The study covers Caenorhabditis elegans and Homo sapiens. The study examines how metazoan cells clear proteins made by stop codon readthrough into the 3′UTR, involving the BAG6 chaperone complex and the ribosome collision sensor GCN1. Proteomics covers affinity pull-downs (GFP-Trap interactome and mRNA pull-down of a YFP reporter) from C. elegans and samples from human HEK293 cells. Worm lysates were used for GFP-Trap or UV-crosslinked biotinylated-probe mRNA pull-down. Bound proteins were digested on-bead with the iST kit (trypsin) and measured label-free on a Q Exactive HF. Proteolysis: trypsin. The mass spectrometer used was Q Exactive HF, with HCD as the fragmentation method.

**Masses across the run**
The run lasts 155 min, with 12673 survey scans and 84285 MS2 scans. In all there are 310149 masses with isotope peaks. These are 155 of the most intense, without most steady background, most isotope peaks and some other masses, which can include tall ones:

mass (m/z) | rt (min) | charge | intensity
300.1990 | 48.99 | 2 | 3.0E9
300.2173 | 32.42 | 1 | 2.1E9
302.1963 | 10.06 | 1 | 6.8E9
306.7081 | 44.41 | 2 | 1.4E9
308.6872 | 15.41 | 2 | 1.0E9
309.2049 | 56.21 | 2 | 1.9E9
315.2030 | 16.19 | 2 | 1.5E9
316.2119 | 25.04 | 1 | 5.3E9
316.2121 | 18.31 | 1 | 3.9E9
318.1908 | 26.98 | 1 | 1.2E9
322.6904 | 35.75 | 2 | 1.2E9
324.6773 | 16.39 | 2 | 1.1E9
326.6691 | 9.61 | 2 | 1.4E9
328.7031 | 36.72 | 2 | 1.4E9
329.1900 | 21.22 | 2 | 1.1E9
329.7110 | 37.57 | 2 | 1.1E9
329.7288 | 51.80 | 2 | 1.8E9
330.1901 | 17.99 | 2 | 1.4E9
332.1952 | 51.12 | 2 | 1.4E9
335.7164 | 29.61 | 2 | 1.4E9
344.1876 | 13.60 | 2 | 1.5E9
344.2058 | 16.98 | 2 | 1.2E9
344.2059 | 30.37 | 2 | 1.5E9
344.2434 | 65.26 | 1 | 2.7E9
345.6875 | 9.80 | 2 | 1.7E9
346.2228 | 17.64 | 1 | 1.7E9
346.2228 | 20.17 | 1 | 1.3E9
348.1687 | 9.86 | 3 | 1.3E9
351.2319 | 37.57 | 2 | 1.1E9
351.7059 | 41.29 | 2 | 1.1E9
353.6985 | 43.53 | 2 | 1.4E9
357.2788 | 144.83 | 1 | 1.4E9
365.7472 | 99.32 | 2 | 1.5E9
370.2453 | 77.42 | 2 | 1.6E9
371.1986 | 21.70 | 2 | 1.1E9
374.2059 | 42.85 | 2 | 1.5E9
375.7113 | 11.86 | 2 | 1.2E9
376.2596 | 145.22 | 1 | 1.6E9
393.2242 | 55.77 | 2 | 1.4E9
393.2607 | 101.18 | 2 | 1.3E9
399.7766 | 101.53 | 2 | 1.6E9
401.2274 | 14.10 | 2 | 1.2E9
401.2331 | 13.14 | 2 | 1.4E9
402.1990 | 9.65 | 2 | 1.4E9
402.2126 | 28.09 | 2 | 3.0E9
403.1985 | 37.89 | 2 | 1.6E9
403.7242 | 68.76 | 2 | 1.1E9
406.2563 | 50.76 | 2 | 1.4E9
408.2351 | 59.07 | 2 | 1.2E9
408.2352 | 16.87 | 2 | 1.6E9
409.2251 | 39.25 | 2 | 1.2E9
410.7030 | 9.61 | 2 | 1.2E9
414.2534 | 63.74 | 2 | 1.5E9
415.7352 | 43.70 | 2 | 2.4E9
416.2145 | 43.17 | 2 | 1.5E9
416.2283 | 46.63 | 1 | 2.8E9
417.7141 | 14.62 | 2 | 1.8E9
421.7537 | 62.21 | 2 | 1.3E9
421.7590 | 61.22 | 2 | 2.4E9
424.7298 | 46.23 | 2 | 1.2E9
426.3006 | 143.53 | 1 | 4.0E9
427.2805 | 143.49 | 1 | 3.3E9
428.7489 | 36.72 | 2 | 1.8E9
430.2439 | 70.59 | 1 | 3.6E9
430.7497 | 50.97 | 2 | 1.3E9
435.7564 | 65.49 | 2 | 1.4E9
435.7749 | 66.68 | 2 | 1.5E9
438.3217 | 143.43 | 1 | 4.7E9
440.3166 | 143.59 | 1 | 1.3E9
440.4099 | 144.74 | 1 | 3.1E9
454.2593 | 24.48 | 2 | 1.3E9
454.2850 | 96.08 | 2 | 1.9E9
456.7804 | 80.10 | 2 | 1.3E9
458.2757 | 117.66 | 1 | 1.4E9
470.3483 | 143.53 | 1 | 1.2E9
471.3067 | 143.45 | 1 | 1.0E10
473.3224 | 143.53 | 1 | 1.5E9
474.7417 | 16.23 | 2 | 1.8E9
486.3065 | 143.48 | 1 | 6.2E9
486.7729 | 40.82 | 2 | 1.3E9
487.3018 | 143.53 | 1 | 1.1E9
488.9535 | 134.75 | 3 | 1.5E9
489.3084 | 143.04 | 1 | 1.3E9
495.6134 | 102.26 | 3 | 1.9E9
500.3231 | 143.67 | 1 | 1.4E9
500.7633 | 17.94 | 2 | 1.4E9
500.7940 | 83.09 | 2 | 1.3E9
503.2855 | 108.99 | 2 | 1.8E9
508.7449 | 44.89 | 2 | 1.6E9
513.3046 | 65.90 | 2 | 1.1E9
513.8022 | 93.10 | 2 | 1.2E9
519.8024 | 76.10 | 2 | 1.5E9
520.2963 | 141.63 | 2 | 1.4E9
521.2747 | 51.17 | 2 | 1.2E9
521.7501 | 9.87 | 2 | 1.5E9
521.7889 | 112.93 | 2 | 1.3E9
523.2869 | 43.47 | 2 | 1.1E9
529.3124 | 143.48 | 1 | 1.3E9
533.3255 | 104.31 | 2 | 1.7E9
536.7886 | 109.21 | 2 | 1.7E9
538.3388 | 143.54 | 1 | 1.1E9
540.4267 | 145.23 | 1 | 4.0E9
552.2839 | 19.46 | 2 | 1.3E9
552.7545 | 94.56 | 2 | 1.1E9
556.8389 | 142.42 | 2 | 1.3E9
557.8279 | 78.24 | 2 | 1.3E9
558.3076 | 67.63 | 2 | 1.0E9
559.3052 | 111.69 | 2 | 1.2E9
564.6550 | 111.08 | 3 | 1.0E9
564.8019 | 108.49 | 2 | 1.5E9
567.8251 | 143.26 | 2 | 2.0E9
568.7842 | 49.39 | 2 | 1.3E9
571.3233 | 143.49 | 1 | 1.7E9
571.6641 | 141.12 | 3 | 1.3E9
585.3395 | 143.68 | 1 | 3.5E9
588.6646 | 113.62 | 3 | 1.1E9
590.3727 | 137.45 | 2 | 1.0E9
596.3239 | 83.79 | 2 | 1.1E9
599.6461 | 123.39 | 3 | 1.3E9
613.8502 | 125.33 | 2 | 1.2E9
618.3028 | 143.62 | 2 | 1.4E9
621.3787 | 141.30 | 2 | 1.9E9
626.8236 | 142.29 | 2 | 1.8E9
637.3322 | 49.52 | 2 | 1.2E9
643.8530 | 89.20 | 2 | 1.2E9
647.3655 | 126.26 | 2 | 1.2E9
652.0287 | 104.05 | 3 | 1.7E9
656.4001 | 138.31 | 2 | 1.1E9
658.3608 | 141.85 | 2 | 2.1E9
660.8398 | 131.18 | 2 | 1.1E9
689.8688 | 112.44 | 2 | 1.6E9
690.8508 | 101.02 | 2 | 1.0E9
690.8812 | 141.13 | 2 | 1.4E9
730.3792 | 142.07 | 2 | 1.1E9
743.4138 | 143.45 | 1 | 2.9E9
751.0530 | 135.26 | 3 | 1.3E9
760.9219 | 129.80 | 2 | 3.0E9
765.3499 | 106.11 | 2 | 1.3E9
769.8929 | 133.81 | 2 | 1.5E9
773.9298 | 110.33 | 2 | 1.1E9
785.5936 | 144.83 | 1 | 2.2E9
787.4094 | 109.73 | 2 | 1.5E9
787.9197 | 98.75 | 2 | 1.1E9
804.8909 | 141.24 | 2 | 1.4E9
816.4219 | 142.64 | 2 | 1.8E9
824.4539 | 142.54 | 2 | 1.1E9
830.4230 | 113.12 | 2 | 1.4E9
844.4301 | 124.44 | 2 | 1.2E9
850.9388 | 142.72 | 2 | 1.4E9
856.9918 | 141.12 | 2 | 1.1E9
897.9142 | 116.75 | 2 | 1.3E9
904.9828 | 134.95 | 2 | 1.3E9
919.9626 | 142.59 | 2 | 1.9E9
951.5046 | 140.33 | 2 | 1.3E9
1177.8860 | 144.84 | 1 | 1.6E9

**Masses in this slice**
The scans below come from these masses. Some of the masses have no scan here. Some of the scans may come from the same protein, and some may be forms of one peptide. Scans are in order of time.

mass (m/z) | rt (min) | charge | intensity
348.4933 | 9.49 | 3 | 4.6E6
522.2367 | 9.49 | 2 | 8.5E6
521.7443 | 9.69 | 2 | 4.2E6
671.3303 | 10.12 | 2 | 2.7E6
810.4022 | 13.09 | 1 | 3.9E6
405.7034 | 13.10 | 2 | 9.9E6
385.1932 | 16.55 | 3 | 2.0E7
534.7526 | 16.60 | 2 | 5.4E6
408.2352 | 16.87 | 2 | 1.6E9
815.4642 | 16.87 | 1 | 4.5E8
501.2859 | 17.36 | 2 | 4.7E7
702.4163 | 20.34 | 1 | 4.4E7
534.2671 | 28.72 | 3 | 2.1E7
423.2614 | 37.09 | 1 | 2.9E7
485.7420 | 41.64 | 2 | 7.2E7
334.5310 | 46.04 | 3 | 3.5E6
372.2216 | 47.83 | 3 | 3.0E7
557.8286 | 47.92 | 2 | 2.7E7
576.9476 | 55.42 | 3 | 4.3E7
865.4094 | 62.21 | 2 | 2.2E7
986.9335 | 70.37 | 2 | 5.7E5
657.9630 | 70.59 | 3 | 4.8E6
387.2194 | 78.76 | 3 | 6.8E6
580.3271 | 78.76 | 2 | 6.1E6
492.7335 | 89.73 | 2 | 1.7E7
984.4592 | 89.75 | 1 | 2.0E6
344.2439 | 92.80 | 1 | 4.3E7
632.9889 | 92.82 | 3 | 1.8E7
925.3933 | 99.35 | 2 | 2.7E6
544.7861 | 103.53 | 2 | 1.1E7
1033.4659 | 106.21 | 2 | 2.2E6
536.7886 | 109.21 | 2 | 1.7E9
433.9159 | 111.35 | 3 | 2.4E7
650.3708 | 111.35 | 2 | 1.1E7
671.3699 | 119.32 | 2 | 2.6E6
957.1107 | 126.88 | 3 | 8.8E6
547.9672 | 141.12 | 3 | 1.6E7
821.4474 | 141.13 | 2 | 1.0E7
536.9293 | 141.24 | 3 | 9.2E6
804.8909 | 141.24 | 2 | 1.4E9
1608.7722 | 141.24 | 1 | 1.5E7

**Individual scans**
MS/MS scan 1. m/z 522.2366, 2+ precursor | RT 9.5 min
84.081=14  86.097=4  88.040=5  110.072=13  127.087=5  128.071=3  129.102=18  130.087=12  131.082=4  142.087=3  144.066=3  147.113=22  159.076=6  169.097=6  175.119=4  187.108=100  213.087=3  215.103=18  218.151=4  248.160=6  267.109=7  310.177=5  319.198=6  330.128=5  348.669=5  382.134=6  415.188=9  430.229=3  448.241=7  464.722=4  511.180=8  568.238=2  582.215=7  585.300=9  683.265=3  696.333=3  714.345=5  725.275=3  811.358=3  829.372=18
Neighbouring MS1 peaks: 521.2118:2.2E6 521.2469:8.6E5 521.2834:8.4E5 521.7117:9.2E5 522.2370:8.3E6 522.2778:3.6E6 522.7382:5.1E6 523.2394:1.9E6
Explained peaks: 84.081 immonium K-NH3; 88.040 a1; 110.072 immonium H; 129.102 y1-H2O; 130.087 y1-NH3; 147.113 y1; 187.108 a2; 215.103 b2; 248.160 y2; 267.109 internal Q[Deamidated]H; 319.198 y3; 330.128 b3; 348.669 y6-H2O++; 382.134 internal DQ[Deamidated]H; 415.188 y7++; 430.229 y4-H2O; 448.241 y4; 464.722 y8++; 511.180 internal DQ[Deamidated]HE; 585.300 y5; 696.333 y6-H2O; 714.345 y6; 725.275 b6; 811.358 y7-H2O; 829.372 y7
Top hit: DVDQ[Deamidated]HEATK - very strong, 99%
Source protein: Small ribosomal subunit protein eS19 (rps-19, O18650)

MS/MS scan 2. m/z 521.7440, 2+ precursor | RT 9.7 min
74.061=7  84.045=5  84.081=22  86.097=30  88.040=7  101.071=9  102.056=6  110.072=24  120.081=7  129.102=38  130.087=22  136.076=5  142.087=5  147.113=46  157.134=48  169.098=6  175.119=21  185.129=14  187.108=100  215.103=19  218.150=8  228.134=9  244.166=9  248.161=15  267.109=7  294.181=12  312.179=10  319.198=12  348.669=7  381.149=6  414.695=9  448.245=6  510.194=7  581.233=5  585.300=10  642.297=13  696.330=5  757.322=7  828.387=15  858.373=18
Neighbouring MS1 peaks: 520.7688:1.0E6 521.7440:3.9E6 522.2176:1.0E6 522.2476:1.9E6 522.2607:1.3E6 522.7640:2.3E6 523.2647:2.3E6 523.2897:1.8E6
Relative to scan 1, the neutral mass is about 0.99 Da lighter. Recurring here: that scan's b2, y1, y2, y3, y4 and y5. Shifted by that mass, divided by the ion's charge: that scan's y7 to 828.387, y7++ to 414.695.
Explained peaks: 74.061 immonium T; 84.045 immonium E-H2O; 84.081 immonium K-NH3; 88.040 a1; 101.071 immonium Q; 102.056 immonium E; 110.072 immonium H; 129.102 y1-H2O; 130.087 y1-NH3; 147.113 y1; 187.108 a2; 215.103 b2; 248.161 y2; 267.109 internal HE; 319.198 y3; 348.669 y6-NH3++; 381.149 internal DQH; 414.695 y7++; 448.245 y4; 510.194 internal DQHE; 585.300 y5; 696.330 y6-NH3; 828.387 y7
Top hit: DVDQHEATK - very strong, 99%
Source protein: Small ribosomal subunit protein eS19 (rps-19, O18650)

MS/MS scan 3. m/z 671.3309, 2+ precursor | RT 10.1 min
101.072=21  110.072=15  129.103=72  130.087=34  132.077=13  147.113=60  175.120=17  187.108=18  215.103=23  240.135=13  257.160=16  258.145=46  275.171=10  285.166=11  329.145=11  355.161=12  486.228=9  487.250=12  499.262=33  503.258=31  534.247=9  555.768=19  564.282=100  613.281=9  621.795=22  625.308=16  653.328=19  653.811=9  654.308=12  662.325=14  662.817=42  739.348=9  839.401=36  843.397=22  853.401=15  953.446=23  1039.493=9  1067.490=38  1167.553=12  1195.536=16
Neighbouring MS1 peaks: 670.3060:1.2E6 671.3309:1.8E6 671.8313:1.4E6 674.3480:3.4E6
Explained peaks: 101.072 immonium Q; 129.103 y1-H2O; 130.087 y1-NH3; 147.113 y1; 187.108 a2; 215.103 b2; 257.160 y2-H2O; 258.145 y2-NH3; 275.171 y2; 285.166 internal GAR; 486.228 y5-NH3; 499.262 b5; 503.258 y5; 534.247 b12++; 555.768 y12-NH3++; 564.282 y12++; 613.281 y13-NH3++; 621.795 y13++; 662.325 parent-H2O++; 662.817 parent-NH3++; 839.401 b9; 843.397 y9; 953.446 b11; 1039.493 a12; 1067.490 b12; 1167.553 a13; 1195.536 b13
Top hit: VN[Deamidated]GARPGADGGNQK - very strong, 99%
Source protein: Heat shock protein 110 (hsp-110, Q05036)

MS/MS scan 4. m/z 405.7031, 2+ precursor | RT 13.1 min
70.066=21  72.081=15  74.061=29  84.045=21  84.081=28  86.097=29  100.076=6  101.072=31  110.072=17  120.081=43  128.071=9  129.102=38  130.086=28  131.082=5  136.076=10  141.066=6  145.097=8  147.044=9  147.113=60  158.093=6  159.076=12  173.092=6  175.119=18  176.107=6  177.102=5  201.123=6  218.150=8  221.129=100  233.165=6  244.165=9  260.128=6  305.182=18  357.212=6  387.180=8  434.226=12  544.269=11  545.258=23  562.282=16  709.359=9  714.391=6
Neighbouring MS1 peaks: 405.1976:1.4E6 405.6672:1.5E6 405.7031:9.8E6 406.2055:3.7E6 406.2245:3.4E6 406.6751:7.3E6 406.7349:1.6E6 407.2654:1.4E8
Explained peaks: 74.061 a1; 84.045 immonium E-H2O; 84.081 immonium K-NH3; 101.072 immonium Q; 120.081 immonium F; 129.102 y1-H2O; 130.086 y1-NH3; 131.082 internal SA-CO; 141.066 internal SA-H2O; 147.113 y1; 159.076 internal SA; 201.123 y2-NH3; 218.150 y2; 221.129 a2; 305.182 y3; 434.226 y4; 544.269 y5-H2O; 545.258 y5-NH3; 562.282 y5; 709.359 y6
Top hit: TFQESAK - very strong, 99%
Source protein: SRP54-type proteins GTP-binding domain-containing protein (CELE_F38A1.8, G4RYA5)

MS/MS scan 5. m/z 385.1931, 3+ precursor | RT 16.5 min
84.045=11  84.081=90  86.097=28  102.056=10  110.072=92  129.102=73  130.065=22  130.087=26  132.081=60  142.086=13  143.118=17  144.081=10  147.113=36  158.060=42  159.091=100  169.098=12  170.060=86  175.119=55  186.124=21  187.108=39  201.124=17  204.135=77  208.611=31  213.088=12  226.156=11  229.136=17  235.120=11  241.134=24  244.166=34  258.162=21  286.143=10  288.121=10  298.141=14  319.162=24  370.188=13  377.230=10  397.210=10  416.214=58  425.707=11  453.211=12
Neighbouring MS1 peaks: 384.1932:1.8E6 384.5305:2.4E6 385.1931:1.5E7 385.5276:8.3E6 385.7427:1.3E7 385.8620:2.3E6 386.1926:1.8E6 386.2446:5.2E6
Explained peaks: 84.045 immonium E-H2O; 84.081 immonium K-NH3; 102.056 immonium E; 110.072 immonium H; 129.102 y1-H2O; 130.087 y1-NH3; 147.113 y1; 159.091 immonium W; 186.124 y2-H2O; 187.108 y2-NH3; 204.135 y2; 208.611 y4++; 213.088 internal PD; 235.120 internal HP; 258.162 a2; 319.162 y3; 370.188 y6++; 416.214 y4; 425.707 y7-H2O++; 453.211 internal EK[Carboxymethyl]H
Top hit: WVEK[Carboxymethyl]HPDGK - moderate, 70% or none of these - very weak, 30%
Source protein: Small ribosomal subunit protein eS19 (rps-19, O18650), if the peptide is right

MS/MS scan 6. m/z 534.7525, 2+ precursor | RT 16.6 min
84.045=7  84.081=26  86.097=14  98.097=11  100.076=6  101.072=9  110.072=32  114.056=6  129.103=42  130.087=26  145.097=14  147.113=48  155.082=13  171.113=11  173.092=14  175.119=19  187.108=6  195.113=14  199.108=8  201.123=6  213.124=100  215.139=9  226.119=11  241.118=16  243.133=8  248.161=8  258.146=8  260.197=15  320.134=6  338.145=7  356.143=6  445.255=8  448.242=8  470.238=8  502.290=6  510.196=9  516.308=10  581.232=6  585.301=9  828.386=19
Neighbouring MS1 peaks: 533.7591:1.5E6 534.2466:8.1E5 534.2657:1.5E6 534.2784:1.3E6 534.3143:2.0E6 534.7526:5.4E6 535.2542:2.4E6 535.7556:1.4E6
Against scan 2, the neutral mass is about 26.02 Da heavier. Recurring here: scan 2's y1, y2, y4, y5 and y7. Shifted by that mass: that scan's b2 to 241.118.
Explained peaks: 84.045 immonium E-H2O; 84.081 immonium K-NH3; 101.072 immonium Q; 110.072 immonium H; 114.056 a1; 129.103 y1-H2O; 130.087 y1-NH3; 145.097 internal AT-CO; 147.113 y1; 155.082 internal AT-H2O; 173.092 internal AT; 213.124 a2; 241.118 b2; 248.161 y2; 320.134 internal HEA-H2O; 338.145 internal HEA; 356.143 b3; 448.242 y4; 510.196 internal DQHE; 585.301 y5; 828.386 y7
Top hit: [Delta:H(2)C(2)]-DVDQHEATK - strong, 85% or none of these - very weak, 15%
Source protein: Small ribosomal subunit protein eS19 (rps-19, O18650)

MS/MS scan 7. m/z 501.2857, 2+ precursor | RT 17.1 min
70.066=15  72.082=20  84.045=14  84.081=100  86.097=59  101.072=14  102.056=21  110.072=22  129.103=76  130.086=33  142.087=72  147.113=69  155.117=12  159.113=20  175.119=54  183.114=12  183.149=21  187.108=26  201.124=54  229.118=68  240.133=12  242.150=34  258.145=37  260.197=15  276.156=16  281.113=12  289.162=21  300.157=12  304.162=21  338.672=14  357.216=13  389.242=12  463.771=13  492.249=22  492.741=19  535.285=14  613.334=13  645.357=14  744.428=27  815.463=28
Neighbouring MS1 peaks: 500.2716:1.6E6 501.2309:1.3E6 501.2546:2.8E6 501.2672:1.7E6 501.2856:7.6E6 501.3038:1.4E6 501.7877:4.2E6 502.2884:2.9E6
Explained peaks: 72.082 immonium V; 84.045 immonium E-H2O; 84.081 immonium K-NH3; 86.097 immonium L/I; 101.072 immonium Q; 102.056 immonium E; 129.103 y1-H2O; 130.086 y1-NH3; 147.113 y1; 159.113 a1; 240.133 b2-H2O; 258.145 b2; 276.156 y2; 357.216 b3; 389.242 y3; 613.334 b5; 645.357 y5; 744.428 y6; 815.463 y7
Top hit: K[Carboxymethyl]AVQQLEK - moderate, 75% or none of these - very weak, 25%
Source protein: Small ribosomal subunit protein eS19 (rps-19, O18650), if the peptide is right

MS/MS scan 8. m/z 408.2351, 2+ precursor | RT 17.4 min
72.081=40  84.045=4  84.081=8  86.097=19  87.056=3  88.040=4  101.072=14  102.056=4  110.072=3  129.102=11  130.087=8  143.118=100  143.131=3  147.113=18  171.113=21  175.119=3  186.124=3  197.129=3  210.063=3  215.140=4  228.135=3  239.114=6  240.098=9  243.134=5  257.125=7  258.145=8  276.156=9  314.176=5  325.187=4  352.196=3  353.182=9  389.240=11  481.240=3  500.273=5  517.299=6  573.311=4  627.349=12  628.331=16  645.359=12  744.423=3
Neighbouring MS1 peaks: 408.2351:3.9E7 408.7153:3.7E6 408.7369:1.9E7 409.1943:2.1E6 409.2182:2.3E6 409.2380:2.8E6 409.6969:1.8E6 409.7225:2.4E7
Explained peaks: 72.081 immonium V; 84.045 immonium E-H2O; 84.081 immonium K-NH3; 86.097 immonium L/I; 101.072 immonium Q; 102.056 immonium E; 129.102 y1-H2O; 130.087 y1-NH3; 143.118 a2; 147.113 y1; 171.113 b2; 215.140 internal LE-CO; 228.135 internal VQ; 243.134 internal LE; 257.125 internal QQ; 258.145 y2-H2O; 276.156 y2; 314.176 y5-H2O++; 389.240 y3; 500.273 y4-NH3; 517.299 y4; 627.349 y5-H2O; 628.331 y5-NH3; 645.359 y5; 744.423 y6
Top hit: AVQQLEK - very strong, 99%
Source protein: Small ribosomal subunit protein eS19 (rps-19, O18650) (or a close relative)

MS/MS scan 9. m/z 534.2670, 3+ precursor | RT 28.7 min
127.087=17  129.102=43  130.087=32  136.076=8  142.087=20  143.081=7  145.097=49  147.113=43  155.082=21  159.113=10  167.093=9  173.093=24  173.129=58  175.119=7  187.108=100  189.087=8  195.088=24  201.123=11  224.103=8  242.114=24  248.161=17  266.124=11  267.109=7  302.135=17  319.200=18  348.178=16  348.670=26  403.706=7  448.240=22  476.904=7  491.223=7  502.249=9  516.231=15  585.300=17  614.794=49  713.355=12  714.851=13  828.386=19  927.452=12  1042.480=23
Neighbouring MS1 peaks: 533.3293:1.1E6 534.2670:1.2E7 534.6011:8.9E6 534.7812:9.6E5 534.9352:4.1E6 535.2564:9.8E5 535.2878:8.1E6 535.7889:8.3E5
Compared with scan 2, the neutral mass is about 558.31 Da heavier. Recurring here: that scan's y1, y2, y3, y4, y5 and y7.
Explained peaks: 129.102 y1-H2O; 130.087 y1-NH3; 145.097 a2; 147.113 y1; 155.082 b2-H2O; 173.093 b2; 173.129 internal SI-CO; 189.087 internal TS; 201.123 internal SI; 242.114 b3-H2O; 248.161 y2; 266.124 internal QH; 267.109 internal HE; 302.135 internal K[Carboxymethyl]D; 319.200 y3; 348.178 y6-H2O++; 348.670 y6-NH3++; 448.240 y4; 476.904 y12+++; 502.249 internal SIK[Carboxymethyl]D; 516.231 internal K[Carboxymethyl]DVD; 585.300 y5; 614.794 y10++; 713.355 y6; 714.851 y12++; 828.386 y7; 927.452 y8; 1042.480 y9
Top hit: ATSIK[Carboxymethyl]DVDQHEATK - moderate, 75% or none of these - very weak, 25%
Source protein: Small ribosomal subunit protein eS19 (rps-19, O18650), if the peptide is right

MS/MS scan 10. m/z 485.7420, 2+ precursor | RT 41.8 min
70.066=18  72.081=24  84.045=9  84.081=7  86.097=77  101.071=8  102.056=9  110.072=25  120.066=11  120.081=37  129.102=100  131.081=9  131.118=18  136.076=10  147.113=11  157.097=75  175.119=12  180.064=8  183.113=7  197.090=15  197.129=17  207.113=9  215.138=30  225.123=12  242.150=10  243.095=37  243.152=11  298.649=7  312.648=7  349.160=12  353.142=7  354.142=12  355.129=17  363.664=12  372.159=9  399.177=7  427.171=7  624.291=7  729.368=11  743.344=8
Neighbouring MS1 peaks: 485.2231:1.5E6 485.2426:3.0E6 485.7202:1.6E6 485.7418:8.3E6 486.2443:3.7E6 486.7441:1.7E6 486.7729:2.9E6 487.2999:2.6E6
Explained peaks: none made
Top hit: unassigned

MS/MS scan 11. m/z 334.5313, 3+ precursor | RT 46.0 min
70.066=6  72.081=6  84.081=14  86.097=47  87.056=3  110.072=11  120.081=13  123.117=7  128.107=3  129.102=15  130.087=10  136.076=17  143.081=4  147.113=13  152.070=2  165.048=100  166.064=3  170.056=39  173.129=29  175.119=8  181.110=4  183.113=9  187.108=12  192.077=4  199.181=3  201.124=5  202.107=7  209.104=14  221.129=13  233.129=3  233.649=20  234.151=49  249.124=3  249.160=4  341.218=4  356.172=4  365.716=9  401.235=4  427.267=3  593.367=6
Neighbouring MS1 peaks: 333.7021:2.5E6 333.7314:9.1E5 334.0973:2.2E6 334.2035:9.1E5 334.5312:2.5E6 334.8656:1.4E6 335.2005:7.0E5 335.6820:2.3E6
Explained peaks: 84.081 immonium K-NH3; 86.097 immonium L/I; 110.072 immonium H; 120.081 immonium F; 129.102 y1-H2O; 130.087 y1-NH3; 147.113 y1; 173.129 a2; 183.113 b2-H2O; 201.124 b2; 356.172 internal AHF; 365.716 y5++; 401.235 y6++; 593.367 y4
Top hit: SIAHFLK[Carboxymethyl]K - moderate, 70% or none of these - very weak, 30%
Source protein: Small ribosomal subunit protein eS19 (rps-19, O18650), if the peptide is right

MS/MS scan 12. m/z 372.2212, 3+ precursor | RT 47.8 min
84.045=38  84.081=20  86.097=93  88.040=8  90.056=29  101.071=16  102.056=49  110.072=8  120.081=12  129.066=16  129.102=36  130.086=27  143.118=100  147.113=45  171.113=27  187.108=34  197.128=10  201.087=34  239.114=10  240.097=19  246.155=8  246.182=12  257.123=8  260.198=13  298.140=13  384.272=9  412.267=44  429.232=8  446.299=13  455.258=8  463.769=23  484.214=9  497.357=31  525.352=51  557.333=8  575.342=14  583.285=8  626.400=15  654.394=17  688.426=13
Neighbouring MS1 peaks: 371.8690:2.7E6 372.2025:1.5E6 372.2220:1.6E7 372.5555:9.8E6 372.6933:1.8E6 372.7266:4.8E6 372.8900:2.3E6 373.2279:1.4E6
Compared with scan 8, the neutral mass is about 299.19 Da heavier. Shared peaks include that scan's b2 and y1. Shifted by that mass: that scan's y2 to 575.342 (y4 here), y3 to 688.426 (y5 here).
Explained peaks: 84.045 immonium E-H2O; 84.081 immonium K-NH3; 86.097 immonium L/I; 101.071 immonium Q; 102.056 immonium E; 129.102 y1-H2O; 130.086 y1-NH3; 143.118 a2; 147.113 y1; 171.113 b2; 260.198 y2; 429.232 internal LEK[Carboxymethyl]; 446.299 y3; 463.769 y7-H2O++; 557.333 y4-H2O; 575.342 y4; 688.426 y5
Top hit: AVQQLEK[Carboxymethyl]IK - moderate, 75% or none of these - very weak, 25%
Source protein: Small ribosomal subunit protein eS19 (rps-19, O18650), if the peptide is right

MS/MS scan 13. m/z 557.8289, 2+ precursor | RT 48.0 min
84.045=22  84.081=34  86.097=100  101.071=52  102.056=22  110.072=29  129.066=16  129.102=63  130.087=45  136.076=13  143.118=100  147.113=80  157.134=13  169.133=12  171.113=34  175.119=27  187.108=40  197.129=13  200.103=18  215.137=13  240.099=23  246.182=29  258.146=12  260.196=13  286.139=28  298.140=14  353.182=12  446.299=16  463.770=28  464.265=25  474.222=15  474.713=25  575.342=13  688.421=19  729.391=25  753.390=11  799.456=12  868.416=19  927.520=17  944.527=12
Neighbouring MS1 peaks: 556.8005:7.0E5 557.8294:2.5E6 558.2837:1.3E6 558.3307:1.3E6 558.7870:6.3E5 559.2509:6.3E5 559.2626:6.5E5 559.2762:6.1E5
Compared with scan 8, the neutral mass is about 299.19 Da heavier. The peaks in common include scan 8's b2 and y1. Shifted by that mass: that scan's y2 to 575.342 (y4 here), y3 to 688.421 (y5 here), y5 to 944.527 (y7 here).
Explained peaks: 84.045 immonium E-H2O; 84.081 immonium K-NH3; 86.097 immonium L/I; 101.071 immonium Q; 102.056 immonium E; 129.102 y1-H2O; 130.087 y1-NH3; 143.118 a2; 147.113 y1; 171.113 b2; 260.196 y2; 446.299 y3; 463.770 y7-H2O++; 464.265 y7-NH3++; 575.342 y4; 688.421 y5; 799.456 y6-NH3; 927.520 y7-NH3; 944.527 y7
Top hit: AVQQLEK[Carboxymethyl]IK - moderate, 75% or none of these - very weak, 25%
Source protein: Small ribosomal subunit protein eS19 (rps-19, O18650), if the peptide is right

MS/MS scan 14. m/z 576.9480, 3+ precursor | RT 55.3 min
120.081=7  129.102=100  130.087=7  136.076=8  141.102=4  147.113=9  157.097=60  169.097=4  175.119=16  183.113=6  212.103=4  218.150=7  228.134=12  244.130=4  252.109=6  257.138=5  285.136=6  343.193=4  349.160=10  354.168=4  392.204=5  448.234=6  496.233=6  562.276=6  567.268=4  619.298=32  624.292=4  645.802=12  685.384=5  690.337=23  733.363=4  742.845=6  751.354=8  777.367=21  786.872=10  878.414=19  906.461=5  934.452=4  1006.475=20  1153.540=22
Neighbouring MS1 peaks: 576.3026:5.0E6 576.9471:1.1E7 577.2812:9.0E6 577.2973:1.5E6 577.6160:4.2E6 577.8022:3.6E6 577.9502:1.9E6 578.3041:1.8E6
Explained peaks: 120.081 immonium F; 129.102 a2; 141.102 internal AP-CO; 157.097 b2; 169.097 internal AP; 175.119 y1; 212.103 internal PN; 228.134 b3; 252.109 internal NH; 257.138 internal HF-CO; 285.136 internal HF; 349.160 internal PNH; 448.234 y3; 496.233 internal PNHF; 562.276 y4; 619.298 y5; 624.292 internal PNHFQ; 645.802 y11++; 690.337 y6; 742.845 y13-NH3++; 751.354 y13++; 777.367 y7; 786.872 y14++; 878.414 y8; 934.452 b9-H2O; 1006.475 y9; 1153.540 y10
Top hit: GVAPNHFQTSAGNC[Carbamidomethyl]LR - very strong, 99%
Source protein: Small ribosomal subunit protein eS19 (rps-19, O18650)

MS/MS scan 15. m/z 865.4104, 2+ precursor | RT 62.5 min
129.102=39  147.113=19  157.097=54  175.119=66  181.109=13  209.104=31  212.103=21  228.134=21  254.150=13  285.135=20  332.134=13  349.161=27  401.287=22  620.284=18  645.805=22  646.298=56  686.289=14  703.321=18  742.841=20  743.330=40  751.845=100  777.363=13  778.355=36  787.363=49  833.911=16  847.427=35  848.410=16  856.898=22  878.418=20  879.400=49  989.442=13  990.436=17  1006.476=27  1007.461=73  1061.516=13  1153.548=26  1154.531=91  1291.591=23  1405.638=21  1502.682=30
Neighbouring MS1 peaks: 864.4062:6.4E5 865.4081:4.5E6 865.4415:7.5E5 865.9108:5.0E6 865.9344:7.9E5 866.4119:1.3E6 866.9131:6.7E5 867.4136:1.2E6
Against scan 14, the neutral mass is about 0.98 Da heavier. Recurring here: that scan's b2, b3 and y1. Shifted by that mass: scan 14's y5 to 620.284, y7 to 778.355, y8 to 879.400, y9 to 1007.461, y10 to 1154.531.
Explained peaks: 129.102 a2; 157.097 b2; 175.119 y1; 212.103 internal PN; 228.134 b3; 285.135 internal HF; 349.161 internal PNH; 620.284 y5; 646.298 y11++; 703.321 y12++; 742.841 y13-H2O++; 743.330 y13-NH3++; 751.845 y13++; 778.355 y7; 787.363 y14++; 856.898 parent-NH3++; 879.400 y8; 989.442 y9-H2O; 990.436 y9-NH3; 1007.461 y9; 1154.531 y10; 1291.591 y11; 1405.638 y12; 1502.682 y13
Top hit: GVAPNHFQTSAGN[Deamidated]C[Carbamidomethyl]LR - strong, 95%
Source protein: Small ribosomal subunit protein eS19 (rps-19, O18650)

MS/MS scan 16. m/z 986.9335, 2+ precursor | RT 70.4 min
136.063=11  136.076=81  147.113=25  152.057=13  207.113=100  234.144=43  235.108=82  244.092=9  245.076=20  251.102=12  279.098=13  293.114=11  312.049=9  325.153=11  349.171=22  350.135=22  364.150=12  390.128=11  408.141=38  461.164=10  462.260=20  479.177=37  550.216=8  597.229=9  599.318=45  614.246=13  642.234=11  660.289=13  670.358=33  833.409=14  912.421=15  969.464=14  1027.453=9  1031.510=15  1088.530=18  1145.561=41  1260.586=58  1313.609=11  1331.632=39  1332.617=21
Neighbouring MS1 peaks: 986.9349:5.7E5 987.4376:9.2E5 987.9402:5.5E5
Explained peaks: 136.076 immonium Y; 147.113 y1; 207.113 a2; 234.144 y2; 235.108 b2; 244.092 internal AN[Deamidated]G; 245.076 internal ED; 251.102 internal DY-CO; 279.098 internal DY; 293.114 internal YE; 349.171 y3; 350.135 internal DYA; 364.150 b3; 390.128 internal YED-H2O; 408.141 internal YED; 461.164 b4-H2O; 462.260 y4; 479.177 b4; 599.318 y5; 614.246 a5; 642.234 b5; 670.358 y6; 833.409 y7; 1031.510 y9; 1088.530 y10; 1145.561 y11; 1260.586 y12; 1313.609 y13-H2O; 1331.632 y13
Top hit: AYEDYAN[Deamidated]GGPTYAHLDSK - very strong, 99%
Source protein: Heat shock protein 110 (hsp-110, Q05036)

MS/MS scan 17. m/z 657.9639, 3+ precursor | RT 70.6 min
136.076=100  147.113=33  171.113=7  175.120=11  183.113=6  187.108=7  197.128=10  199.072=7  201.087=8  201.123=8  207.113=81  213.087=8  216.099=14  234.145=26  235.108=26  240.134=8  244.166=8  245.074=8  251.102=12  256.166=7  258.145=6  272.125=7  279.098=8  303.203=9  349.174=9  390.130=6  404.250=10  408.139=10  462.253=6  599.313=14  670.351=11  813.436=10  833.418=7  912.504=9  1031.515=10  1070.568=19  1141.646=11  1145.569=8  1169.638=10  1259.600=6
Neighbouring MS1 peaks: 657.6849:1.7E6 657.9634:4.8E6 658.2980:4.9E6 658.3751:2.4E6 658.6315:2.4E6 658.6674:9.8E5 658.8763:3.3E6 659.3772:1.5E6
Compared with scan 16, this peptide measures about 0.98 Da lighter. The peaks in common include that scan's y2, y3, y4, y5, y6, y7, y9 and y11. Shifted by that mass: scan 16's y12 to 1259.600.
Explained peaks: 136.076 immonium Y; 147.113 y1; 207.113 a2; 234.145 y2; 235.108 b2; 251.102 internal DY-CO; 279.098 internal DY; 349.174 y3; 390.130 internal YED-H2O; 408.139 internal YED; 462.253 y4; 599.313 y5; 670.351 y6; 833.418 y7; 1031.515 y9; 1145.569 y11; 1259.600 y12
Top hit: AYEDYANGGPTYAHLDSK - very strong, 99%
Source protein: Heat shock protein 110 (hsp-110, Q05036)
Probably mixed in: LSVREPMVTGVK, charge 2, m/z 658.38; its peaks: 201.123 b2; 303.203 y3; 404.250 y4; 912.504 b8; 1070.568 b10; 1169.638 b11

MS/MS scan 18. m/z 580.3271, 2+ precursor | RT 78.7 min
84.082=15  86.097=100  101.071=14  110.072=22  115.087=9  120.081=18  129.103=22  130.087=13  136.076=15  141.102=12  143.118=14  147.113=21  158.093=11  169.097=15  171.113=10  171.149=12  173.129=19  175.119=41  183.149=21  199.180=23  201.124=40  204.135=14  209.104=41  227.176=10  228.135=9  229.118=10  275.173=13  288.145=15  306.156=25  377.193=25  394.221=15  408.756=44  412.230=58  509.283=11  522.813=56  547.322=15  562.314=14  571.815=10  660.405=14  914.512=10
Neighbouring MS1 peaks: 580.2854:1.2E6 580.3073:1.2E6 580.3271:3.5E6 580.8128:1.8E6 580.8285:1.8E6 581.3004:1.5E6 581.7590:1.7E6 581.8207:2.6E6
Explained peaks: 86.097 immonium L/I; 158.093 y1-NH3; 175.119 y1; 201.124 a2; 229.118 b2; 408.756 y7++; 522.813 y9++; 547.322 y5; 571.815 parent-NH3++; 660.405 y6; 914.512 y8-NH3
Top hit: DLDRIATSLR - very strong, 99%
Source protein: Small ribosomal subunit protein eS19 (rps-19, O18650)

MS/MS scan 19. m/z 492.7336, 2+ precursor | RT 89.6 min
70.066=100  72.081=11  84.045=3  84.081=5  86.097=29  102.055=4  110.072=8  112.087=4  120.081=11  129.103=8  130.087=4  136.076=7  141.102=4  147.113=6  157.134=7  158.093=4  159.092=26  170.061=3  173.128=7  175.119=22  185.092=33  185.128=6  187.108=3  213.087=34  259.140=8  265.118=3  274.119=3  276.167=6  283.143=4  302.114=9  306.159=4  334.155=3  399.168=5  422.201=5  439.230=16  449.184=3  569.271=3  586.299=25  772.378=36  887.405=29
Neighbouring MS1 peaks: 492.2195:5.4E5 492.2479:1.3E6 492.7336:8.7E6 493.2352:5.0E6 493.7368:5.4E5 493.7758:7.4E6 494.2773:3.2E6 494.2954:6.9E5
Explained peaks: 70.066 immonium P; 112.087 immonium R-NH3; 120.081 immonium F; 136.076 immonium Y; 158.093 y1-NH3; 159.092 immonium W; 175.119 y1; 185.092 a2; 213.087 b2; 259.140 y2-NH3; 265.118 internal YT; 274.119 internal DW-CO; 276.167 y2; 302.114 internal DW; 306.159 internal WF-CO; 334.155 internal WF; 399.168 b3; 422.201 y3-NH3; 439.230 y3; 449.184 internal DWF; 569.271 y4-NH3; 586.299 y4; 772.378 y5; 887.405 y6
Top hit: PDWFYTR - very strong, 99%
Source protein: Small ribosomal subunit protein eS19 (rps-19, O18650)

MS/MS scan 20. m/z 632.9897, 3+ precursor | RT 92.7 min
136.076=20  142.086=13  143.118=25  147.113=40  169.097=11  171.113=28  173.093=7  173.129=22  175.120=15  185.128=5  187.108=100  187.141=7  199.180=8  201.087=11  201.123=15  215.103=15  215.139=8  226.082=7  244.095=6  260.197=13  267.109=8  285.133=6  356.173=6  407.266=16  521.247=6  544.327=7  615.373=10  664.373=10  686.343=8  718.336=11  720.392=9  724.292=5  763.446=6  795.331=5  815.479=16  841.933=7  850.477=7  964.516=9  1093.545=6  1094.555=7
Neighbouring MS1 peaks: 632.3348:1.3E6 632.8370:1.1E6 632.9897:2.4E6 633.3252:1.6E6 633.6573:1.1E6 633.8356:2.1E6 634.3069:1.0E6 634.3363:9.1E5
Relative to scan 2, the neutral mass is about 854.47 Da heavier. Shared peaks include that scan's b2 and y1. Moved by the same mass, divided by the ion's charge: scan 2's y7++ to 841.933 (y14++ here).
Explained peaks: 147.113 y1; 173.093 internal AT; 173.129 internal SI-CO; 185.128 internal IA; 187.108 a2; 201.087 internal EA; 201.123 internal SI; 215.103 b2; 244.095 internal DQ; 260.197 y2; 267.109 internal HE; 285.133 internal HF; 356.173 internal AHF; 407.266 y3; 544.327 y4; 615.373 y5; 720.392 y12++; 724.292 b6; 795.331 b7; 815.479 y7; 841.933 y14++
Top hit: DVDQHEATK[Carboxymethyl]SIAHFLK - moderate, 75% or none of these - very weak, 25%
Source protein: Small ribosomal subunit protein eS19 (rps-19, O18650), if the peptide is right

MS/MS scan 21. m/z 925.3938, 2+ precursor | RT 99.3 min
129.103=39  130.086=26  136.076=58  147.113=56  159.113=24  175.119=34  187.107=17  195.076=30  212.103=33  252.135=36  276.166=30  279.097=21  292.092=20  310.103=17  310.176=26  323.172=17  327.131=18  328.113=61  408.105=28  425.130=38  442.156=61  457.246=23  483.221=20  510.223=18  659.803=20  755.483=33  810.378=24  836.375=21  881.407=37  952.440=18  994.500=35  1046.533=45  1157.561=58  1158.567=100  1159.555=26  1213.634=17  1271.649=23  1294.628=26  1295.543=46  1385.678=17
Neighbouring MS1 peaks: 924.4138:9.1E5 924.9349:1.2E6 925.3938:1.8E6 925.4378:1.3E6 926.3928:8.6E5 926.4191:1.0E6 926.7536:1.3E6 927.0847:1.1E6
Explained peaks: none made
Top hit: not identified

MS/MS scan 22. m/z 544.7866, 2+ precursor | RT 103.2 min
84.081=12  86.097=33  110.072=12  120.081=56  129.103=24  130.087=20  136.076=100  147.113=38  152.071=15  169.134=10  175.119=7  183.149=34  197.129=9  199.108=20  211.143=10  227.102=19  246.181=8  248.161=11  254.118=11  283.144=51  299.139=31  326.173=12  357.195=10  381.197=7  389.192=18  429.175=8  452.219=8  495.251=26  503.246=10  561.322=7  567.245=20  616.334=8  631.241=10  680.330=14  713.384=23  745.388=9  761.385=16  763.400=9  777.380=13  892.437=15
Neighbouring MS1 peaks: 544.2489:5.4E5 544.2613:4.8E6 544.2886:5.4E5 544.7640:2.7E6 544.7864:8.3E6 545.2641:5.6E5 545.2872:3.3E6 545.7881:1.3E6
Explained peaks: 84.081 immonium K-NH3; 86.097 immonium L/I; 129.103 y1-H2O; 130.087 y1-NH3; 147.113 y1; 169.134 a2; 197.129 b2; 246.181 y2; 326.173 b3; 429.175 internal PEW[Oxidation]; 495.251 y8++; 561.322 y5; 631.241 internal PEW[Oxidation]SD; 745.388 y6-H2O; 763.400 y6; 892.437 y7
Top hit: VPEW[Oxidation]SDLVK - strong, 90%
Source protein: Small ribosomal subunit protein eS19 (rps-19, O18650)

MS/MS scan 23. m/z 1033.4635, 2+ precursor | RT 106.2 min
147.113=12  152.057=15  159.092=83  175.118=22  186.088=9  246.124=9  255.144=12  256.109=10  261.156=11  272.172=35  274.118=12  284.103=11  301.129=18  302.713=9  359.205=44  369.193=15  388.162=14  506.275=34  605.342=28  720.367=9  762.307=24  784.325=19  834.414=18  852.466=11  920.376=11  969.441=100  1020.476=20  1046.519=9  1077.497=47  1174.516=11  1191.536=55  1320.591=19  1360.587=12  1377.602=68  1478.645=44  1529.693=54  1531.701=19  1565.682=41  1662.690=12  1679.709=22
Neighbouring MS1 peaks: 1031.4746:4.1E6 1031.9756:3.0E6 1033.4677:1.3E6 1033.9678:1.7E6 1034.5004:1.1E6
Explained peaks: 159.092 immonium W; 175.118 y1; 246.124 internal SW-CO; 255.144 y2-NH3; 256.109 internal SW-H2O; 272.172 y2; 274.118 internal SW; 301.129 internal WN; 359.205 y3; 369.193 b3-H2O; 388.162 internal SWN; 506.275 y4; 605.342 y5; 720.367 y6; 834.414 y7; 1020.476 y9; 1077.497 y10; 1174.516 y11-NH3; 1191.536 y11; 1320.591 y12; 1360.587 y13-NH3; 1377.602 y13; 1478.645 y14; 1565.682 y15; 1662.690 y16-NH3; 1679.709 y16
Top hit: LSWNSTGENGGENDVFSPR - very strong, 99%
Source protein: Heat shock protein 110 (hsp-110, Q05036)

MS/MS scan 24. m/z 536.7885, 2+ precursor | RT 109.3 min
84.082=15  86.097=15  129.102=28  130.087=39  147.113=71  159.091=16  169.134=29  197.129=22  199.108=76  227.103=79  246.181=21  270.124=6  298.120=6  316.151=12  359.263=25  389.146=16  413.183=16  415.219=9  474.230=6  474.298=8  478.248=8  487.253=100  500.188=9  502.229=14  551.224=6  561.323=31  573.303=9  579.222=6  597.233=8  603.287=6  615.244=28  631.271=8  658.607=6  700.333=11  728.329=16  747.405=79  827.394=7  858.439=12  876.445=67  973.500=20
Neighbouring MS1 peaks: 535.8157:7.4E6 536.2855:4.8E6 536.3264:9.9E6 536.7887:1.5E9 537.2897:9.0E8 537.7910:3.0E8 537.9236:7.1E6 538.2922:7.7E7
Relative to scan 22, the neutral mass is about 16.00 Da lighter. Shared peaks include that scan's b2, y1, y2 and y5. Shifted by that mass, divided by the ion's charge: scan 22's y6 to 747.405, y7 to 876.445, y8++ to 487.253.
Explained peaks: 84.082 immonium K-NH3; 86.097 immonium L/I; 129.102 y1-H2O; 130.087 y1-NH3; 147.113 y1; 159.091 immonium W; 169.134 a2; 197.129 b2; 199.108 internal PE-CO; 227.103 internal PE; 246.181 y2; 316.151 internal SDL; 359.263 y3; 389.146 internal WSD; 413.183 internal PEW; 415.219 internal SDLV; 474.298 y4; 478.248 y8-H2O++; 487.253 y8++; 502.229 internal WSDL; 561.323 y5; 615.244 internal PEWSD; 728.329 internal PEWSDL; 747.405 y6; 827.394 b7; 858.439 y7-H2O; 876.445 y7; 973.500 y8
Top hit: VPEWSDLVK - very strong, 99%
Source protein: Small ribosomal subunit protein eS19 (rps-19, O18650)

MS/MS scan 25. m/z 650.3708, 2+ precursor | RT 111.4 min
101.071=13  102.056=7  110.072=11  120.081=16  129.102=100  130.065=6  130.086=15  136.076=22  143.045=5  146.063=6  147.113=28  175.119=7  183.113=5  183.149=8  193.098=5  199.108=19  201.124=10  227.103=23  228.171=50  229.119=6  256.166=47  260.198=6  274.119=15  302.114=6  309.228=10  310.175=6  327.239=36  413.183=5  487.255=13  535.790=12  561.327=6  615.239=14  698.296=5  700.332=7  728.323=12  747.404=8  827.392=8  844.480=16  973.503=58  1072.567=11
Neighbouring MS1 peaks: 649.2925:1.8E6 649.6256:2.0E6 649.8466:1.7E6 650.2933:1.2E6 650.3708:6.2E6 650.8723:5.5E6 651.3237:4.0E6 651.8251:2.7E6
Compared with scan 24, the neutral mass is about 227.16 Da heavier. The peaks in common include scan 24's y1, y5, y6, y8 and y8++.
Explained peaks: 102.056 immonium E; 129.102 y1-H2O; 130.086 y1-NH3; 147.113 y1; 228.171 b2; 309.228 b3-H2O; 327.239 b3; 413.183 internal PEW; 487.255 y8++; 561.327 y5; 615.239 internal PEWSD; 728.323 internal PEWSDL; 747.404 y6; 973.503 y8; 1072.567 y9
Top hit: VKVPEWSDLVK - very strong, 99%
Source protein: Small ribosomal subunit protein eS19 (rps-19, O18650)

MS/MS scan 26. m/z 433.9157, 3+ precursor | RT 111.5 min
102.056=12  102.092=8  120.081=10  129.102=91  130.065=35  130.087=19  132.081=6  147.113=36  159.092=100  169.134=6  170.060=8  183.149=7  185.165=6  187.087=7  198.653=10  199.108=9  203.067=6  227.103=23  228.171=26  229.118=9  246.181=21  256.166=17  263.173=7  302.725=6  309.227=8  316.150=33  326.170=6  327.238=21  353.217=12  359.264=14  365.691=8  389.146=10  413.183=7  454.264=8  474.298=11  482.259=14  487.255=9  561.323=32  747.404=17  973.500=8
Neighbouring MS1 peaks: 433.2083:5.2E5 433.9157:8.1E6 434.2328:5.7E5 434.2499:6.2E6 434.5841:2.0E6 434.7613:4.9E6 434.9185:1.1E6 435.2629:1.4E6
Same neutral mass as scan 25, in a different charge state and at about the same time. Recurring here: that scan's b2, b3, y1, y5, y6, y8 and y8++.
Explained peaks: 102.056 immonium E; 129.102 y1-H2O; 130.087 y1-NH3; 147.113 y1; 159.092 immonium W; 199.108 internal PE-CO; 203.067 internal SD; 227.103 internal PE; 228.171 b2; 229.118 internal DL; 246.181 y2; 309.227 b3-H2O; 316.150 internal SDL; 326.170 internal VPE; 327.238 b3; 359.264 y3; 365.691 y6-NH3++; 389.146 internal WSD; 413.183 internal PEW; 454.264 internal KVPE; 487.255 y8++; 561.323 y5; 747.404 y6; 973.500 y8
Top hit: VKVPEWSDLVK - very strong, 99%
Source protein: Small ribosomal subunit protein eS19 (rps-19, O18650)

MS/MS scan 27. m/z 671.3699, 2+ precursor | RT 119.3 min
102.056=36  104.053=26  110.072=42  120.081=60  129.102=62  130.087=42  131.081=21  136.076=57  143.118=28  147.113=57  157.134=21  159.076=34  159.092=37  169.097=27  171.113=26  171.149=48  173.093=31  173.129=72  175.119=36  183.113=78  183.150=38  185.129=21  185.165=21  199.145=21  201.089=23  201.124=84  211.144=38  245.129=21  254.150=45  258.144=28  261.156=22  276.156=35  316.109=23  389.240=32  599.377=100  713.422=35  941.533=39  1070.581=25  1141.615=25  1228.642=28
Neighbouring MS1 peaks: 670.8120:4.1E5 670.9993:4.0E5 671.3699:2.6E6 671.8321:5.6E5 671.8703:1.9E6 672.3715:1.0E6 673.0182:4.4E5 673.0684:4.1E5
Explained peaks: 102.056 immonium E; 129.102 y1-H2O; 130.087 y1-NH3; 131.081 internal SA-CO; 147.113 y1; 159.076 internal SA; 173.093 internal AE-CO; 173.129 a2; 183.113 b2-H2O; 183.150 internal PL-CO; 201.089 internal AE; 201.124 b2; 211.144 internal PL; 254.150 b3-H2O; 258.144 y2-H2O; 276.156 y2; 389.240 y3; 599.377 y5; 713.422 y6; 941.533 y8; 1070.581 y9; 1141.615 y10; 1228.642 y11
Top hit: LSAEDLNPLIEK - very strong, 99%
Source protein: SRP54-type proteins GTP-binding domain-containing protein (CELE_F38A1.8, G4RYA5)

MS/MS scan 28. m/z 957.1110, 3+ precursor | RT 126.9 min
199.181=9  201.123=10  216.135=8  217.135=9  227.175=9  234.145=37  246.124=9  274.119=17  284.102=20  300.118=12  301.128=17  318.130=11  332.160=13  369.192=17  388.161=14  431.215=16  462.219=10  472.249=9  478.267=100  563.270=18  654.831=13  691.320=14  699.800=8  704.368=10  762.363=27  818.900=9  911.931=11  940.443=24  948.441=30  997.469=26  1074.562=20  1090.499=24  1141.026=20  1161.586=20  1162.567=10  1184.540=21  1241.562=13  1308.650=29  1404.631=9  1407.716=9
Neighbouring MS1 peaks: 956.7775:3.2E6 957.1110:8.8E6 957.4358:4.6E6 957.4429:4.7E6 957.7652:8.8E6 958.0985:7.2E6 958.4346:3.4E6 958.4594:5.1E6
Explained peaks: 201.123 b2; 216.135 y2-H2O; 234.145 y2; 246.124 internal SW-CO; 274.119 internal SW; 301.128 internal WN; 332.160 internal FSP; 369.192 b3-H2O; 388.161 internal SWN; 478.267 y4; 654.831 y11++; 704.368 y12++; 818.900 y14++; 911.931 y16++; 940.443 y17++; 997.469 y18++; 1074.562 y9; 1090.499 y20++; 1141.026 y21++; 1161.586 y10; 1184.540 y22++; 1241.562 y23++; 1308.650 y11; 1407.716 y12
Top hit: LSWNSTGENGGENDVFSPRDEVPFSK selected as M+1 - very strong, 99%
Source protein: Heat shock protein 110 (hsp-110, Q05036)

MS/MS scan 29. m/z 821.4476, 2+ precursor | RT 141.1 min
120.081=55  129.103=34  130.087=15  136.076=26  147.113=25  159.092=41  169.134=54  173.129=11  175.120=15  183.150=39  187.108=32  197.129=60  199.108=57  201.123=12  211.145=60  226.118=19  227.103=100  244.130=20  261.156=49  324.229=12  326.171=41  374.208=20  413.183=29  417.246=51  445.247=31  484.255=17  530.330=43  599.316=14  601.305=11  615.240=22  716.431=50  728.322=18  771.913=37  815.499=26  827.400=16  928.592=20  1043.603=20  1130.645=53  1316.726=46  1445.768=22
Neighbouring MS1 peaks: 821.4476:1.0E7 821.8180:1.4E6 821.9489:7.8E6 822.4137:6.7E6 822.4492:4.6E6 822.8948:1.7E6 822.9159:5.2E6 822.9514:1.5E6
Compared with scan 24, this peptide measures about 569.32 Da heavier. Recurring here: that scan's b2, b7 and y1. Shifted by that mass: scan 24's y2 to 815.499 (y7 here), y3 to 928.592 (y8 here), y4 to 1043.603 (y9 here), y5 to 1130.645 (y10 here), y6 to 1316.726 (y11 here).
Explained peaks: 129.103 y1-H2O; 130.087 y1-NH3; 147.113 y1; 159.092 immonium W; 169.134 a2; 197.129 b2; 199.108 internal PE-CO; 227.103 internal PE; 244.130 y2-NH3; 261.156 y2; 326.171 b3; 413.183 internal PEW; 417.246 y4; 530.330 y5; 615.240 internal PEWSD; 716.431 y6; 728.322 internal PEWSDL; 771.913 y13++; 815.499 y7; 827.400 b7; 928.592 y8; 1043.603 y9; 1130.645 y10; 1316.726 y11; 1445.768 y12
Top hit: VPEWSDLVK[Carboxymethyl]LGVNK - moderate, 75% or none of these - very weak, 25%
Source protein: Small ribosomal subunit protein eS19 (rps-19, O18650), if the peptide is right

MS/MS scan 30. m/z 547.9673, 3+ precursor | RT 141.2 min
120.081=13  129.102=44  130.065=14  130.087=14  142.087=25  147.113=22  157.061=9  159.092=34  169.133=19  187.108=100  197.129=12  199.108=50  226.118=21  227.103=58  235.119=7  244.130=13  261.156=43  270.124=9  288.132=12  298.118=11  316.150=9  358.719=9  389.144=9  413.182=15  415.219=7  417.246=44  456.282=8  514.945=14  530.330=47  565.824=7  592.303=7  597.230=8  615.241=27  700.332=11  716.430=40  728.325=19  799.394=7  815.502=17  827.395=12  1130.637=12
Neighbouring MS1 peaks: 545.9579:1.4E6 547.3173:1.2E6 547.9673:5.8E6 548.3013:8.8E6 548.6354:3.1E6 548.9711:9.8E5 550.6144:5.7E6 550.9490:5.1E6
Compared with scan 24, the neutral mass is about 569.32 Da heavier. The peaks in common include that scan's b2, b7 and y1. Moved by the same mass: scan 24's y2 to 815.502 (y7 here), y5 to 1130.637 (y10 here).
Explained peaks: 129.102 y1-H2O; 130.087 y1-NH3; 147.113 y1; 159.092 immonium W; 169.133 a2; 197.129 b2; 199.108 internal PE-CO; 227.103 internal PE; 244.130 y2-NH3; 261.156 y2; 316.150 internal SDL; 358.719 y6++; 389.144 internal WSD; 413.182 internal PEW; 415.219 internal SDLV; 417.246 y4; 456.282 y8-NH3++; 514.945 y13+++; 530.330 y5; 565.824 y10++; 615.241 internal PEWSD; 716.430 y6; 728.325 internal PEWSDL; 799.394 a7; 815.502 y7; 827.395 b7; 1130.637 y10
Top hit: VPEWSDLVK[Carboxymethyl]LGVNK - moderate, 75% or none of these - very weak, 25%
Source protein: Small ribosomal subunit protein eS19 (rps-19, O18650), if the peptide is right

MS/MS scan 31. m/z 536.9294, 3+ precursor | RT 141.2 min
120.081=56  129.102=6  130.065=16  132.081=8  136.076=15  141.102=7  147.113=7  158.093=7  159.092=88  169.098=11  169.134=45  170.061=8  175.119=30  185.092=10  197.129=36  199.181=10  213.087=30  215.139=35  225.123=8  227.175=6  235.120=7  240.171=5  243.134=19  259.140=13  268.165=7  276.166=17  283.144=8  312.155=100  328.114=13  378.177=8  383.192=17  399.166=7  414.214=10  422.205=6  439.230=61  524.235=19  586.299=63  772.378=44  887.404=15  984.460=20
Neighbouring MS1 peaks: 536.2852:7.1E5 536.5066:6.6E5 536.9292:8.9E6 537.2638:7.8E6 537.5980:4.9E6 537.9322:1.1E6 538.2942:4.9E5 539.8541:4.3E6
Against scan 19, this peptide measures about 624.31 Da heavier. Recurring here: scan 19's y1, y2, y3, y4, y5 and y6.
Explained peaks: 120.081 immonium F; 136.076 immonium Y; 141.102 internal AP-CO; 158.093 y1-NH3; 159.092 immonium W; 169.098 internal AP; 169.134 internal PV-CO; 175.119 y1; 185.092 internal DP-CO; 197.129 internal PV; 213.087 internal DP; 215.139 a2; 225.123 b2-H2O; 243.134 b2; 259.140 y2-NH3; 268.165 internal APV; 276.166 y2; 312.155 internal PVD; 328.114 internal DPD; 378.177 y5-NH3++; 383.192 internal APVD; 399.166 internal PDW; 422.205 y3-NH3; 439.230 y3; 524.235 internal PVDPD; 586.299 y4; 772.378 y5; 887.404 y6; 984.460 y7
Top hit: ELAPVDPDWFYTR - very strong, 99%
Source protein: Small ribosomal subunit protein eS19 (rps-19, O18650)

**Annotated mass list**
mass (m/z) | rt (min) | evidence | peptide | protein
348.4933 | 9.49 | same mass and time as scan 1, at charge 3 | DVDQ[Deamidated]HEATK | rps-19
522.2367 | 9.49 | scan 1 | DVDQ[Deamidated]HEATK | rps-19
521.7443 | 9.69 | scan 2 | DVDQHEATK | rps-19
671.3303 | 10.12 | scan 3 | VN[Deamidated]GARPGADGGNQK | hsp-110
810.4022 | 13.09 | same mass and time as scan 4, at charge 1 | TFQESAK | SRP54-type proteins GTP-binding domain-containing protein (G4RYA5)
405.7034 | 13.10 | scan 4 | TFQESAK | SRP54-type proteins GTP-binding domain-containing protein (G4RYA5)
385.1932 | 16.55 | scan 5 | WVEK[Carboxymethyl]HPDGK (uncertain) | rps-19, if the peptide is right
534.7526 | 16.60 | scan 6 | [Delta:H(2)C(2)]-DVDQHEATK | rps-19
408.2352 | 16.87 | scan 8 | AVQQLEK | rps-19 (or a close relative)
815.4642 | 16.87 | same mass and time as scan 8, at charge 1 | AVQQLEK | rps-19 (or a close relative)
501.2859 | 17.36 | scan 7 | K[Carboxymethyl]AVQQLEK (uncertain) | rps-19, if the peptide is right
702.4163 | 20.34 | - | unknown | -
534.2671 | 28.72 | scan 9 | ATSIK[Carboxymethyl]DVDQHEATK (uncertain) | rps-19, if the peptide is right
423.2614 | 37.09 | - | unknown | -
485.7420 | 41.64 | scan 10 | unknown | -
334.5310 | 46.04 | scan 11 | SIAHFLK[Carboxymethyl]K (uncertain) | rps-19, if the peptide is right
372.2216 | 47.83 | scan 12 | AVQQLEK[Carboxymethyl]IK (uncertain) | rps-19, if the peptide is right
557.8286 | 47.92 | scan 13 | AVQQLEK[Carboxymethyl]IK (uncertain) | rps-19, if the peptide is right
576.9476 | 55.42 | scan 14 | GVAPNHFQTSAGNC[Carbamidomethyl]LR | rps-19
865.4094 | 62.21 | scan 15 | GVAPNHFQTSAGN[Deamidated]C[Carbamidomethyl]LR | rps-19
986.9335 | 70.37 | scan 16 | AYEDYAN[Deamidated]GGPTYAHLDSK | hsp-110
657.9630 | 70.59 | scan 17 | AYEDYANGGPTYAHLDSK | hsp-110
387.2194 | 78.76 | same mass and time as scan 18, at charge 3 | DLDRIATSLR | rps-19
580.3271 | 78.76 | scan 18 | DLDRIATSLR | rps-19
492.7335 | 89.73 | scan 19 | PDWFYTR | rps-19
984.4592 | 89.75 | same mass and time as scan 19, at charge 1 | PDWFYTR | rps-19
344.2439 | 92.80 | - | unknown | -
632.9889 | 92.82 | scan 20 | DVDQHEATK[Carboxymethyl]SIAHFLK (uncertain) | rps-19, if the peptide is right
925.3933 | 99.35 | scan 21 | unknown | -
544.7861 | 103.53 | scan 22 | VPEW[Oxidation]SDLVK | rps-19
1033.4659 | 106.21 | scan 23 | LSWNSTGENGGENDVFSPR | hsp-110
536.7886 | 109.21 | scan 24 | VPEWSDLVK | rps-19
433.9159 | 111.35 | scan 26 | VKVPEWSDLVK | rps-19
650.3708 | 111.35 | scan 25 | VKVPEWSDLVK | rps-19
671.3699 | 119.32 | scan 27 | LSAEDLNPLIEK | SRP54-type proteins GTP-binding domain-containing protein (G4RYA5)
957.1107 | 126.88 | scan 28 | LSWNSTGENGGENDVFSPRDEVPFSK selected as M+1 | hsp-110
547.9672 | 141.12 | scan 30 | VPEWSDLVK[Carboxymethyl]LGVNK (uncertain) | rps-19, if the peptide is right
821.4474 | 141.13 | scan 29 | VPEWSDLVK[Carboxymethyl]LGVNK (uncertain) | rps-19, if the peptide is right
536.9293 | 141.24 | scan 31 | ELAPVDPDWFYTR | rps-19
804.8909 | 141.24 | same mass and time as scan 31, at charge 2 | ELAPVDPDWFYTR | rps-19
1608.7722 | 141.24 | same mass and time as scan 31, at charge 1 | ELAPVDPDWFYTR | rps-19

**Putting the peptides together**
- Scans 1, 2, 6, 8, 14, 15, 18, 19, 22, 24, 25, 26 and 31: 8 peptides of Small ribosomal subunit protein eS19 (rps-19, O18650). These scans cover residues 9-17, 29-39, 45-57, 86-101, 103-109 and 131-140 of its 146 residues. 1 of the peptides could also come from a close relative. Scans 5, 7, 9, 11, 12, 13, 20, 29 and 30 may belong here too.
- Scans 3, 16, 17, 23 and 28: 4 peptides of Heat shock protein 110 (hsp-110, Q05036). These scans cover residues 407-432, 466-479 and 671-688 of its 776 residues.
- Scans 4 and 27: 2 peptides of SRP54-type proteins GTP-binding domain-containing protein (CELE_F38A1.8, G4RYA5). These scans cover residues 143-149 and 327-338 of its 625 residues.